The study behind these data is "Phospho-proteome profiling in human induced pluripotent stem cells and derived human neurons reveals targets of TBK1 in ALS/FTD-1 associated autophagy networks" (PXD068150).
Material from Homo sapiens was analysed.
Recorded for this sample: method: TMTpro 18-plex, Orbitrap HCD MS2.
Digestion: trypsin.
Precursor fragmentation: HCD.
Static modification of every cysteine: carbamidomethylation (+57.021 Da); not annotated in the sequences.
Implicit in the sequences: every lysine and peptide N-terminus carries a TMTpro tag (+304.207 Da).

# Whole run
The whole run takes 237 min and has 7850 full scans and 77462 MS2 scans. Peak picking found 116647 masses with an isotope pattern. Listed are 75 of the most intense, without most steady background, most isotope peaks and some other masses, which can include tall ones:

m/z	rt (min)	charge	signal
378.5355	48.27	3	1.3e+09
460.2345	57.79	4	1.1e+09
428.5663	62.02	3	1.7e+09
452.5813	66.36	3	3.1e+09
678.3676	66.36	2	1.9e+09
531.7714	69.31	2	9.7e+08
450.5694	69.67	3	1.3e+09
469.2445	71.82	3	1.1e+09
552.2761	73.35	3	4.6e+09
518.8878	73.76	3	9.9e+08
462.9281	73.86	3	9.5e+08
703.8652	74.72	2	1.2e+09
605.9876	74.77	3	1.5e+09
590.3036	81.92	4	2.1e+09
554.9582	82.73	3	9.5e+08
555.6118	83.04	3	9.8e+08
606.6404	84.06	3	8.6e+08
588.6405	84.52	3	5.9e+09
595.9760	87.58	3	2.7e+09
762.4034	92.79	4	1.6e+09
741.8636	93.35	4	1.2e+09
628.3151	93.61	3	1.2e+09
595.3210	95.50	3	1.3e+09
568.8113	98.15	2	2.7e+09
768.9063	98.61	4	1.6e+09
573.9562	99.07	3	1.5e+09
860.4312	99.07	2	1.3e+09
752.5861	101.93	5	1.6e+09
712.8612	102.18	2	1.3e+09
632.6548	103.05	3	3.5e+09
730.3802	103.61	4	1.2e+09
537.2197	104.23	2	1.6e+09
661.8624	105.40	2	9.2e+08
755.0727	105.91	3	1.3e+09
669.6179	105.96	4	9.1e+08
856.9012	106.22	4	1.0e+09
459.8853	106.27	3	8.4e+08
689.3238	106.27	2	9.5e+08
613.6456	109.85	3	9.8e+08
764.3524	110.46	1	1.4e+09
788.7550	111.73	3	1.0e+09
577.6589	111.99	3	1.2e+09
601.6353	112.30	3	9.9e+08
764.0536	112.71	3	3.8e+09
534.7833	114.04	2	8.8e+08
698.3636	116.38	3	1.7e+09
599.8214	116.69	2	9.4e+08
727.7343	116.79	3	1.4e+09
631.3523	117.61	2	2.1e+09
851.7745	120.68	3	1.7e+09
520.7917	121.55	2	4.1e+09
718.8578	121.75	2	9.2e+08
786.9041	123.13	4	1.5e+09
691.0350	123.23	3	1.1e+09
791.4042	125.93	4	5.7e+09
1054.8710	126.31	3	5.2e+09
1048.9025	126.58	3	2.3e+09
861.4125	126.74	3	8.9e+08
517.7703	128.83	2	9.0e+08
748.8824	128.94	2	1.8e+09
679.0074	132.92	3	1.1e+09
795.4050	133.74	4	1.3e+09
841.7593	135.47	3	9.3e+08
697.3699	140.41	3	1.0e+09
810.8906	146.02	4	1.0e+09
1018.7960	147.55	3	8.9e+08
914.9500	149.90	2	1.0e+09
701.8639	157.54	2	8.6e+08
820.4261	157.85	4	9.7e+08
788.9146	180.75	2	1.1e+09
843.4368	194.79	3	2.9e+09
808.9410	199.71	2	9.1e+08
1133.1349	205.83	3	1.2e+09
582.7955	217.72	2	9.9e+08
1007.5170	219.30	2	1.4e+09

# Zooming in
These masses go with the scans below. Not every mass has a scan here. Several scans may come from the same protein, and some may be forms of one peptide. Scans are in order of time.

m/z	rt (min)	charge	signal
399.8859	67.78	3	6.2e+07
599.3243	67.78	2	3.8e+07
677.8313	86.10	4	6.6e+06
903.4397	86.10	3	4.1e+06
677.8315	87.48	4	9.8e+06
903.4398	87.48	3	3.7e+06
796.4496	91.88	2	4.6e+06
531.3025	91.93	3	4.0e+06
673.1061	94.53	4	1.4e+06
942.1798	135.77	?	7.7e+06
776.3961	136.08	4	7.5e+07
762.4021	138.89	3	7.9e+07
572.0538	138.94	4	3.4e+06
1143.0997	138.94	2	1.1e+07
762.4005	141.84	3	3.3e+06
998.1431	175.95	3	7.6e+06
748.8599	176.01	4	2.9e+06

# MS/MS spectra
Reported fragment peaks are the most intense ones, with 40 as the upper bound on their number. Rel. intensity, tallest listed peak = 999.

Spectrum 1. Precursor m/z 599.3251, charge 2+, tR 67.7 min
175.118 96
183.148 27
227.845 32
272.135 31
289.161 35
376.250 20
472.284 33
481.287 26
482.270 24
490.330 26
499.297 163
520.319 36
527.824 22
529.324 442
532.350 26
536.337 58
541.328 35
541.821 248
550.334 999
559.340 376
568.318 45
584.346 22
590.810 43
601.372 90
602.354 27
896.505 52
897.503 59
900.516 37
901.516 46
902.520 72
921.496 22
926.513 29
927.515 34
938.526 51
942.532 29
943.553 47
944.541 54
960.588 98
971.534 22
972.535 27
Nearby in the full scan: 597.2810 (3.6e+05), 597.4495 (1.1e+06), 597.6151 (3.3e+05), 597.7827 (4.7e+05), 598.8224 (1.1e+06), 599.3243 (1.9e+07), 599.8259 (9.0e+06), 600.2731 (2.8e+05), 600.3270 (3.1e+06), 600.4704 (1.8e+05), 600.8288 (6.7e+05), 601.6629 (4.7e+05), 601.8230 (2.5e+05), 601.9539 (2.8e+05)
Assignment: ARS(+79.97)PINR [near certain, 99%]
Protein: Denticleless protein homolog (DTL, Q9NZJ0)
Fragment ions:
175.118 y1
272.135 y2-17
289.161 y2
376.250 b1
481.287 y4-18
482.270 y4-17
499.297 y4
532.350 b2
550.334 precursor-98(2+)
568.318 y5-98
590.810 precursor-17(2+)
601.372 b3-98

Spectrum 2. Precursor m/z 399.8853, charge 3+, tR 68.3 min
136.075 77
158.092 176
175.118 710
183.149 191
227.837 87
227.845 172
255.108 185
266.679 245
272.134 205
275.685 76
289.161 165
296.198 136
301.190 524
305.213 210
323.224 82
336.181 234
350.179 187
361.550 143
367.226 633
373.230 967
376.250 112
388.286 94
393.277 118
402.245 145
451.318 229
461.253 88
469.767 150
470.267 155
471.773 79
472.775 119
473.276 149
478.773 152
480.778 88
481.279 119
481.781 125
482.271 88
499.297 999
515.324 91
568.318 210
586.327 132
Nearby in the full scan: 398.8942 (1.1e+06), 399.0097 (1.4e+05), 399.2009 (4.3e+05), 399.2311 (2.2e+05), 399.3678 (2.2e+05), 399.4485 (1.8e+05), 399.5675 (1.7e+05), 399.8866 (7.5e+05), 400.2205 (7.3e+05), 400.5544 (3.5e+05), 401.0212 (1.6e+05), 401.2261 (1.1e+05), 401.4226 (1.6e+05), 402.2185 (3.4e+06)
Same neutral mass as scan 1, at another charge. Shared peaks include that scan's b1, y1, y2 and y4.
Assignment: ARS(+79.97)PINR [near certain, 99%]
Protein: Denticleless protein homolog (DTL, Q9NZJ0)
Fragment ions:
158.092 y1-17
175.118 y1
266.679 b2(2+)
272.134 y2-17
289.161 y2
301.190 b3-98(2+)
305.213 intact tag
350.179 b3(2+)
367.226 precursor-98(3+)
376.250 b1
402.245 y3
482.271 y4-17
499.297 y4
515.324 b2-17
568.318 y5-98

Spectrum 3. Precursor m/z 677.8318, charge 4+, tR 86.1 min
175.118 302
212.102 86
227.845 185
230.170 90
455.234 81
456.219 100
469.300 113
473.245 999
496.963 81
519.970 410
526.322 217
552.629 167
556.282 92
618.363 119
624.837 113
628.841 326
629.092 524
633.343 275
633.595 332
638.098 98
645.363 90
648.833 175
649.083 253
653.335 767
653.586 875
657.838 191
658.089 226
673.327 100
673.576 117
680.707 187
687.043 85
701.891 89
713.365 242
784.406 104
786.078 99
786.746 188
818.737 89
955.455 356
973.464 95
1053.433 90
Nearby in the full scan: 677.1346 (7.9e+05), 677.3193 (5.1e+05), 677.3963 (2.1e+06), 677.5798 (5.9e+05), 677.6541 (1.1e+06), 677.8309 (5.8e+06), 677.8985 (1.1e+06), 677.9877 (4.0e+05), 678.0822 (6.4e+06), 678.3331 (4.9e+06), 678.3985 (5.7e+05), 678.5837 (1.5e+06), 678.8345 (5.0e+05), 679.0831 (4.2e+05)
Assignment: KAENPSPRS(+79.97)PSSQT(+79.97)PNSR [likely, 75%]; or KAENPS(+79.97)PRSPSSQT(+79.97)PNSR [long shot, 5%]; or other [long shot, 20%]
Protein: Denticleless protein homolog (DTL, Q9NZJ0), if the peptide is right
Fragment ions under the best match:
175.118 y1
212.102 internal-NP
455.234 y4-18
456.219 y4-17
469.300 b3(2+)
473.245 y4
496.963 b8(3+)
526.322 b4(2+)
552.629 b9(3+)
556.282 y5-98
618.363 b6(2+)
653.335 precursor-98(4+)
653.586 precursor-98(4+) 13C
673.327 precursor-18(4+)
673.576 precursor-17(4+)
955.455 y9-98
1053.433 y9

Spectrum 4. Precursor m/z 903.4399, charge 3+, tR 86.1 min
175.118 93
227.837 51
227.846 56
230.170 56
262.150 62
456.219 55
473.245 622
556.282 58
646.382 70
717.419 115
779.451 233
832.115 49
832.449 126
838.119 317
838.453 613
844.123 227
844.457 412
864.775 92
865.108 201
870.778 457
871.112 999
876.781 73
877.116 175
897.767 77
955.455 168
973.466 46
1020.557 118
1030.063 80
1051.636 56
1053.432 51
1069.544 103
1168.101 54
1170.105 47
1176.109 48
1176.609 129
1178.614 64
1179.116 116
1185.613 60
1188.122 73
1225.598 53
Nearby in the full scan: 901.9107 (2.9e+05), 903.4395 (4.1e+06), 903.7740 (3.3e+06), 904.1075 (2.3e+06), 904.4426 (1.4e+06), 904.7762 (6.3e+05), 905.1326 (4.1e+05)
Assignment: KAENPSPRS(+79.97)PSSQT(+79.97)PNSR [likely, 65%]; or KAENPS(+79.97)PRSPSSQT(+79.97)PNSR [long shot, 20%]; or other [long shot, 15%]
Protein: Denticleless protein homolog (DTL, Q9NZJ0)
Fragment ions under the best match:
175.118 y1
262.150 y2
456.219 y4-17
473.245 y4
556.282 y5-98
779.451 b9-98(2+)
870.778 precursor-98(3+)
871.112 precursor-98(3+) 13C
897.767 precursor-17(3+)
955.455 y9-98
1051.636 b4
1053.432 y9
1069.544 b14-98(2+)

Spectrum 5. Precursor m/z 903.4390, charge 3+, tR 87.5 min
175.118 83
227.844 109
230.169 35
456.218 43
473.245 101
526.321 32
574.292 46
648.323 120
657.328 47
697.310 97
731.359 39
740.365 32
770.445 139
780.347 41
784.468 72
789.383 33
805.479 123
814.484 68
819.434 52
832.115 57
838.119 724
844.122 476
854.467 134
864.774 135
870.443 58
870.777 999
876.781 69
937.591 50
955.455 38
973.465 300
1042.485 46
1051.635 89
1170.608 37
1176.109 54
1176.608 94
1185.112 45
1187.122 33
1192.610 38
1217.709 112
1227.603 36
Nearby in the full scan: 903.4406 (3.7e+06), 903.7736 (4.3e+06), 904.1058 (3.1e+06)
Assignment: KAENPS(+79.97)PRS(+79.97)PSSQTPNSR [near certain, 99%]
Protein: Denticleless protein homolog (DTL, Q9NZJ0)
Fragment ions:
175.118 y1
456.218 y4-17
473.245 y4
526.321 b4(2+)
574.292 y5
648.323 y12-98(2+)
697.310 y12(2+)
780.347 y14-98(2+)
789.383 y7
819.434 b9-98(2+)
870.777 precursor-98(3+)
937.591 b3
955.455 y9-18
973.465 y9
1042.485 y10-98
1051.635 b4
1217.709 b6-98

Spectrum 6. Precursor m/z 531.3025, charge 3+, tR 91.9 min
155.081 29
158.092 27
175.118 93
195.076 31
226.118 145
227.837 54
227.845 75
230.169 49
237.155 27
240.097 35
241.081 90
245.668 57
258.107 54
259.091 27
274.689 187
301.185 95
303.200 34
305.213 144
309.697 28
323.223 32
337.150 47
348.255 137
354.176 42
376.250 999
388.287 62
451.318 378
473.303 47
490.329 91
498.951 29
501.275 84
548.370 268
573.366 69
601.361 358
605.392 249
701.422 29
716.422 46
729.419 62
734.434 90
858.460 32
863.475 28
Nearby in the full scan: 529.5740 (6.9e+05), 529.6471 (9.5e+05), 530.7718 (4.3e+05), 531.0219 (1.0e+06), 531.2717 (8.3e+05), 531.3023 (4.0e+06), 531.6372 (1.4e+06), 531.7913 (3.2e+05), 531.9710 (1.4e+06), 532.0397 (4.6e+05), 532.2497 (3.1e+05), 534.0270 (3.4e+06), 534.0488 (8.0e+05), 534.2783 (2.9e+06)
Assignment: APQQEEGPK [near certain, 99%]
Protein: General transcription factor IIF subunit 1 (GTF2F1, P35269)
Fragment ions:
155.081 internal-GP
226.118 internal-PQ
240.097 internal-QE-18
241.081 internal-EE-18
258.107 internal-QE
259.091 internal-EE
274.689 y2(2+)
303.200 y3(2+)
305.213 intact tag
348.255 a1
354.176 internal-PQQ
376.250 b1
451.318 y1
473.303 b2
548.370 y2
573.366 a3
601.361 b3
605.392 y3
701.422 a4
716.422 y4-18
729.419 b4
734.434 y4
858.460 b5
863.475 y5

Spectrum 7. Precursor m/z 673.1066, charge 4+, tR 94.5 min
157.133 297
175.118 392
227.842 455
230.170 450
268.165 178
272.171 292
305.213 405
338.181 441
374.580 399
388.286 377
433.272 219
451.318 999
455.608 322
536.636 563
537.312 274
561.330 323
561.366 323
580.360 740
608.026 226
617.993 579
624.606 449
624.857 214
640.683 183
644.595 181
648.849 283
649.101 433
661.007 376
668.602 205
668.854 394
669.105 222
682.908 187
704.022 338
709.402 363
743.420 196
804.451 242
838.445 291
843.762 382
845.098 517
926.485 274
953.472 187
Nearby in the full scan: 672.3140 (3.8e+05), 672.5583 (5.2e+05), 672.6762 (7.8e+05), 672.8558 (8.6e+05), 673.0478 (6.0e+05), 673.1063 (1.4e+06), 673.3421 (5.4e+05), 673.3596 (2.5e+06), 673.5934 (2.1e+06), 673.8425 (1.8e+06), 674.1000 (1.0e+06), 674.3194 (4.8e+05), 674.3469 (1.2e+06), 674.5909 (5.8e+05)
Assignment: RLKDQDQDEDEEEK [near certain, 99%]
Protein: General transcription factor IIF subunit 1 (GTF2F1, P35269)
Fragment ions:
305.213 intact tag
374.580 b4(3+)
451.318 y1
455.608 b6(3+)
536.636 b8(3+)
561.366 b4(2+)
580.360 y2
617.993 b10(3+)
661.007 b11(3+)
668.602 precursor-18(4+)
668.854 precursor-17(4+)
669.105 precursor-17(4+) 13C
682.908 b6(2+)
704.022 b12(3+)
709.402 y3
804.451 b8(2+)
838.445 y4
926.485 b10(2+)
953.472 y5

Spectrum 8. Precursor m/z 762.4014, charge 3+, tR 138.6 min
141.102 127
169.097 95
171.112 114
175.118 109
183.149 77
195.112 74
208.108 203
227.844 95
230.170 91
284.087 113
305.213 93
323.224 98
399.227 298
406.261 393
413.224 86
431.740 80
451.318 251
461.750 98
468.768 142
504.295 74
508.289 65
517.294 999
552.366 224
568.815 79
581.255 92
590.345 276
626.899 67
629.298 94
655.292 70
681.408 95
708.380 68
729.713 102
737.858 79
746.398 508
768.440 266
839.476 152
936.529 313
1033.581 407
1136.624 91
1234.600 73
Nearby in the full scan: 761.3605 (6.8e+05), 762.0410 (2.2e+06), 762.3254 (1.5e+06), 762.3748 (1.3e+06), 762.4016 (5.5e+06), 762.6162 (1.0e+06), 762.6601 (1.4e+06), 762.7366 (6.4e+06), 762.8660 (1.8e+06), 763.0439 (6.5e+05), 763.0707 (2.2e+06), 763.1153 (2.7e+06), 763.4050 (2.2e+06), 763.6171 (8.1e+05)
Assignment: TPSSS(+79.97)PPITPPASETK [likely, 75%]; or TPSS(+79.97)SPPITPPASETK [long shot, 25%]
Protein: Denticleless protein homolog (DTL, Q9NZJ0)
Fragment ions under the best match:
141.102 internal-PA-28
169.097 internal-PA
195.112 internal-PP
305.213 intact tag
406.261 b1
451.318 y1
468.768 y6(2+)
508.289 y7-18(2+)
517.294 y7(2+)
552.366 y2
590.345 b3
681.408 y3
746.398 b5-98
768.440 y4
839.476 y5
936.529 y6
1033.581 y7
1234.600 b9-18

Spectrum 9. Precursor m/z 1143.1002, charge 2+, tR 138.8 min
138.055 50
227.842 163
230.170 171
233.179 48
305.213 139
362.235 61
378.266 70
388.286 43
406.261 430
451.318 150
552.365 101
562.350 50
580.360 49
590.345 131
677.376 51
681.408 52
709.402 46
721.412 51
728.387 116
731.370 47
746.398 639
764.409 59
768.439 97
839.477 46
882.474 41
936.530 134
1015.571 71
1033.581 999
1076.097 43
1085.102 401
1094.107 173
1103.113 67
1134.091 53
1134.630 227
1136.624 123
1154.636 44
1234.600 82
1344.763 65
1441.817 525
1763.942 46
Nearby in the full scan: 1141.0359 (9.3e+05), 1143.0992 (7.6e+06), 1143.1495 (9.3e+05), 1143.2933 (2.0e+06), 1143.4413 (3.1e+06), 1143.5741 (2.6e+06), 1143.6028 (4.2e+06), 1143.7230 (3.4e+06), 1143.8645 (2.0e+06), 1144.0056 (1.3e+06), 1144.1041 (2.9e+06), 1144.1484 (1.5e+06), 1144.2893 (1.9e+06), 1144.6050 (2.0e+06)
Assignment: TPSSS(+79.97)PPITPPASETK [near certain, 99%]
Protein: Denticleless protein homolog (DTL, Q9NZJ0)
Fragment ions:
305.213 intact tag
378.266 a1
406.261 b1
451.318 y1
552.365 y2
562.350 a3
590.345 b3
677.376 b4
681.408 y3
721.412 y11(2+)
746.398 b5-98
768.439 y4
839.477 y5
936.530 y6
1015.571 y7-18
1033.581 y7
1094.107 precursor-98(2+)
1134.091 precursor-18(2+)
1134.630 y8
1154.636 b9-98
1234.600 b9-18
1344.763 y10
1441.817 y11

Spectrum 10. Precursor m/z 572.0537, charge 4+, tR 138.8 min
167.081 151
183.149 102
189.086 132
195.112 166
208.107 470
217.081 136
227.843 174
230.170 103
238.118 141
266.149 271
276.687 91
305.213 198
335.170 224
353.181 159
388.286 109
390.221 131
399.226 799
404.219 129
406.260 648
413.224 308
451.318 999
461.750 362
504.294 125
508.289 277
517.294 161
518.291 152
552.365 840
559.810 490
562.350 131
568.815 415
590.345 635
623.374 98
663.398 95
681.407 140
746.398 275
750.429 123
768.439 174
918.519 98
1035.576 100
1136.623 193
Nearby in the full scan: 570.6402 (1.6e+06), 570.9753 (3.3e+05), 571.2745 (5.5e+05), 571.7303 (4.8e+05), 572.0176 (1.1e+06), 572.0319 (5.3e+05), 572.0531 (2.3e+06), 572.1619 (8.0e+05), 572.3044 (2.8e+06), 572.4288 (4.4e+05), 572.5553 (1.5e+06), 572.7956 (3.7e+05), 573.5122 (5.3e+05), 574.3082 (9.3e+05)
The same neutral mass as scan 9, in a different charge state and at about the same time. The peaks in common include that scan's b1, b3, y1, y2, y3 and y4.
Assignment: TPSSS(+79.97)PPITPPASETK [likely, 75%]; or TPSS(+79.97)SPPITPPASETK [long shot, 20%]
Protein: Denticleless protein homolog (DTL, Q9NZJ0)
Fragment ions under the best match:
189.086 internal-SE-28
195.112 internal-PP
217.081 internal-SE
266.149 internal-PPA
276.687 y2(2+)
305.213 intact tag
353.181 internal-PPAS
406.260 b1
451.318 y1
508.289 y7-18(2+)
517.294 y7(2+)
552.365 y2
562.350 a3
590.345 b3
663.398 y3-18
681.407 y3
746.398 b5-98
750.429 y4-18
768.439 y4
918.519 y6-18

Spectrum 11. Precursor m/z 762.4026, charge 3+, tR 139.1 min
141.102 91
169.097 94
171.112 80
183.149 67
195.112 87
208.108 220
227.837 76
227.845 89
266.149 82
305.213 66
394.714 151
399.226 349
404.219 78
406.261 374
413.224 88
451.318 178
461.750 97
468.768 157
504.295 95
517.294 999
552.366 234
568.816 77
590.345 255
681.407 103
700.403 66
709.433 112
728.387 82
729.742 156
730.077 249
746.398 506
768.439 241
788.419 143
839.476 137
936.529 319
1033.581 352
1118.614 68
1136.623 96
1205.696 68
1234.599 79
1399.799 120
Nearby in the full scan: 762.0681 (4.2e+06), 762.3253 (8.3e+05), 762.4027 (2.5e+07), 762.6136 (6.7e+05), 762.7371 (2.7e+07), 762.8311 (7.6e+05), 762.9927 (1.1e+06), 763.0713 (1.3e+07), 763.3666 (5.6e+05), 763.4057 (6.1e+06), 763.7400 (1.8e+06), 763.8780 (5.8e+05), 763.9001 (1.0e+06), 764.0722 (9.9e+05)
The same neutral mass as scan 9, in a different charge state and at about the same time. Recurring here: scan 9's b3, y1, y2, y3, y4, y5, y6 and y7.
Assignment: TPSSS(+79.97)PPITPPASETK [likely, 75%]; or TPSS(+79.97)SPPITPPASETK [long shot, 25%]
Protein: Denticleless protein homolog (DTL, Q9NZJ0)
Fragment ions under the best match:
141.102 internal-PA-28
169.097 internal-PA
195.112 internal-PP
266.149 internal-PPA
305.213 intact tag
406.261 b1
451.318 y1
468.768 y6(2+)
517.294 y7(2+)
552.366 y2
590.345 b3
681.407 y3
729.742 precursor-98(3+)
730.077 precursor-98(3+) 13C
746.398 b5-98
768.439 y4
839.476 y5
936.529 y6
1033.581 y7
1234.599 b9-18

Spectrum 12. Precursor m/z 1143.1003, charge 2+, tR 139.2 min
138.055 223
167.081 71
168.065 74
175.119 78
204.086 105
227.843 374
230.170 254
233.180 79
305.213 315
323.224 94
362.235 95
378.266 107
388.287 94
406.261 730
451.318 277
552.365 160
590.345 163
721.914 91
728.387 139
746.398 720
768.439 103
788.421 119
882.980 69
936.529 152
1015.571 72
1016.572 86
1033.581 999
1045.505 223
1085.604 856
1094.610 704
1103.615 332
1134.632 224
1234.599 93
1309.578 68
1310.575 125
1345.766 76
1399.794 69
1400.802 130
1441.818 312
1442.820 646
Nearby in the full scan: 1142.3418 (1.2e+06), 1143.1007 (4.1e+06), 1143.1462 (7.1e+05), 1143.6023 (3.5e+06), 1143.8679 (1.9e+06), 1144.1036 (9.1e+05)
Same precursor as scan 9 and at about the same time. Recurring here: that scan's b3, y1, y2, y4, y6, y7, y8 and y11.
Assignment: TPSSS(+79.97)PPITPPASETK [likely, 75%]; or TPSS(+79.97)SPPITPPASETK [long shot, 20%]
Protein: Denticleless protein homolog (DTL, Q9NZJ0)
Fragment ions under the best match:
305.213 intact tag
378.266 a1
406.261 b1
451.318 y1
552.365 y2
590.345 b3
746.398 b5-98
768.439 y4
936.529 y6
1015.571 y7-18
1016.572 y7-18 13C
1033.581 y7
1134.632 y8
1234.599 b9-18
1441.818 y11

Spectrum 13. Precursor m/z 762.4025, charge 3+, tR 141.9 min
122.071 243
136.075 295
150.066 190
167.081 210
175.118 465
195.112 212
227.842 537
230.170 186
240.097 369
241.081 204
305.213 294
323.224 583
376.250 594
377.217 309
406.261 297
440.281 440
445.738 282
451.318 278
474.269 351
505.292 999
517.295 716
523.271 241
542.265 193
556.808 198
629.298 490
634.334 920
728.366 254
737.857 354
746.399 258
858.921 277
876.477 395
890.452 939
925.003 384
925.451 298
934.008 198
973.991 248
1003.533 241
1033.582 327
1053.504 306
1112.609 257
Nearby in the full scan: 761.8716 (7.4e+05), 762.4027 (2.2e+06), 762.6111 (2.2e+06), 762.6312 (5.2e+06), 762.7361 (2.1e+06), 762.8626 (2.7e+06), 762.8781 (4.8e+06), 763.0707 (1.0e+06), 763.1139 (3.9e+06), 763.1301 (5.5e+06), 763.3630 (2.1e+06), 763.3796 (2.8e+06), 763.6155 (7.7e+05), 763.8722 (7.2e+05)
Same neutral mass as scan 9, at another charge, but 3 min later. Recurring here: that scan's b1, y1 and y7.
Assignment: TPSSS(+79.97)PPITPPASETK [toss-up, 55%]; or TPSS(+79.97)SPPITPPASETK [long shot, 25%]; or TPS(+79.97)SSPPITPPASETK [long shot, 10%]
Protein: Denticleless protein homolog (DTL, Q9NZJ0)
Fragment ions under the best match:
305.213 intact tag
406.261 b1
451.318 y1
517.295 y7(2+)
746.399 b5-98
1033.582 y7

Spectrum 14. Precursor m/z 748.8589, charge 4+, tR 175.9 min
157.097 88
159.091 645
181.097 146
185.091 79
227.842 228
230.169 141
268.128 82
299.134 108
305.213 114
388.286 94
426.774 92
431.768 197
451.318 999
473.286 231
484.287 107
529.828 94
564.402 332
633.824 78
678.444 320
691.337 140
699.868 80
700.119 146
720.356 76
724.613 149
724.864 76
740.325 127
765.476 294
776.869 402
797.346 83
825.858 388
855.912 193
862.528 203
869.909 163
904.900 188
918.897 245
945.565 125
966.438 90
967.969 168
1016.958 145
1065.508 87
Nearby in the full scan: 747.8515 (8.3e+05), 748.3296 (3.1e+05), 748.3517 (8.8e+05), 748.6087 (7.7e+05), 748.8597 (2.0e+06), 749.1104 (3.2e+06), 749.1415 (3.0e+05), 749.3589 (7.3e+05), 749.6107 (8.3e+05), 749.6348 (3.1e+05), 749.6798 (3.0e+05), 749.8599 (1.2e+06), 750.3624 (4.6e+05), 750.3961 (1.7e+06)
Assignment: KDDS(+79.97)DDDGGGWIT(+79.97)PSNIK [near certain, 99%]
Protein: RNA-binding protein NOB1 (NOB1, Q9ULX3)
Fragment ions:
157.097 internal-PS-28
159.091 imm(W)
185.091 internal-PS
299.134 internal-PSN
305.213 intact tag
426.774 b2(2+)
431.768 y5(2+)
451.318 y1
473.286 y6-98(2+)
484.287 b3(2+)
529.828 y7-98(2+)
564.402 y2
633.824 b6-98(2+)
678.444 y3
691.337 b7-98(2+)
740.325 b7(2+)
765.476 y4
776.869 b10-98(2+)
797.346 b9(2+)
825.858 b10(2+)
862.528 y5
869.909 b11-98(2+)
918.897 b11(2+)
945.565 y6-98
966.438 b12-18(2+)
1016.958 b13-98(2+)

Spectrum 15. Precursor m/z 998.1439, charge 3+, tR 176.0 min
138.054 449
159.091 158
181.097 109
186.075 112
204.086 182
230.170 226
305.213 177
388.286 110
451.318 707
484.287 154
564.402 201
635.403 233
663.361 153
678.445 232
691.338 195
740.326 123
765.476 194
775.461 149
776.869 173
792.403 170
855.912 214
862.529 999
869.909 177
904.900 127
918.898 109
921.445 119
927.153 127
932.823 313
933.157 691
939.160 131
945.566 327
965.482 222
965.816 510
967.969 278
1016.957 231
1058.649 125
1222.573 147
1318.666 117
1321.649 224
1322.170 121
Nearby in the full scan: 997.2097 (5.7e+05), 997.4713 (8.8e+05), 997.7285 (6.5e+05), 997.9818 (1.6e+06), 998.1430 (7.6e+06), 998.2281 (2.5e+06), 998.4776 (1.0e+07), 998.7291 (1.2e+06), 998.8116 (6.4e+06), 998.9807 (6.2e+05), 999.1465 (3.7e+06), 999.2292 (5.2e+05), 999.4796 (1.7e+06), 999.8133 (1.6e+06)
The same neutral mass as scan 14, at another charge and at about the same time. The peaks in common include scan 14's b3(2+), b7(2+), b11(2+), y1, y2, y3, y4 and y5.
Assignment: KDDS(+79.97)DDDGGGWIT(+79.97)PSNIK [near certain, 99%]
Protein: RNA-binding protein NOB1 (NOB1, Q9ULX3)
Fragment ions:
159.091 imm(W)
305.213 intact tag
451.318 y1
484.287 b3(2+)
564.402 y2
678.445 y3
691.338 b7-98(2+)
740.326 b7(2+)
765.476 y4
776.869 b10-98(2+)
862.529 y5
869.909 b11-98(2+)
918.898 b11(2+)
945.566 y6-98
965.482 precursor-98(3+)
965.816 precursor-98(3+) 13C
1016.957 b13-98(2+)
1058.649 y7-98
1222.573 b17-98(2+)

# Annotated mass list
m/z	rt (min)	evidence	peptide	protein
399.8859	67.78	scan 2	ARS(+79.97)PINR	DTL
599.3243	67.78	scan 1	ARS(+79.97)PINR	DTL
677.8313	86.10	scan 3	KAENPSPRS(+79.97)PSSQT(+79.97)PNSR (uncertain)	DTL, if the peptide is right
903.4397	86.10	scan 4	KAENPSPRS(+79.97)PSSQT(+79.97)PNSR (site uncertain)	DTL
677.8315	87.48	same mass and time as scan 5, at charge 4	KAENPS(+79.97)PRS(+79.97)PSSQTPNSR	DTL
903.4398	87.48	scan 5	KAENPS(+79.97)PRS(+79.97)PSSQTPNSR	DTL
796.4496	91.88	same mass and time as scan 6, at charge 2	APQQEEGPK	GTF2F1
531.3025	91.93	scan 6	APQQEEGPK	GTF2F1
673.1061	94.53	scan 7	RLKDQDQDEDEEEK	GTF2F1
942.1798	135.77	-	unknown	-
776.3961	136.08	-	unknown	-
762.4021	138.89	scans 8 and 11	TPSSS(+79.97)PPITPPASETK (site uncertain)	DTL
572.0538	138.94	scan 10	TPSSS(+79.97)PPITPPASETK (site uncertain)	DTL
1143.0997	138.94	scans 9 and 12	TPSSS(+79.97)PPITPPASETK	DTL
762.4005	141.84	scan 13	TPSSS(+79.97)PPITPPASETK (site uncertain)	DTL
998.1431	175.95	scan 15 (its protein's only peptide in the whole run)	KDDS(+79.97)DDDGGGWIT(+79.97)PSNIK	NOB1 (rests on one peptide)
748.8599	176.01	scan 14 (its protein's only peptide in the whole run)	KDDS(+79.97)DDDGGGWIT(+79.97)PSNIK	NOB1 (rests on one peptide)

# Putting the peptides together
- Scans 1, 2, 4, 5, 8, 9, 10, 11, 12 and 13: 3 peptides of Denticleless protein homolog (DTL, Q9NZJ0). These scans cover residues 476-482, 508-523 and 671-688 of its 730 residues. Scan 3 may belong here too.
- Scans 6 and 7: 2 peptides of General transcription factor IIF subunit 1 (GTF2F1, P35269). These scans cover residues 181-194 and 291-299 of its 517 residues.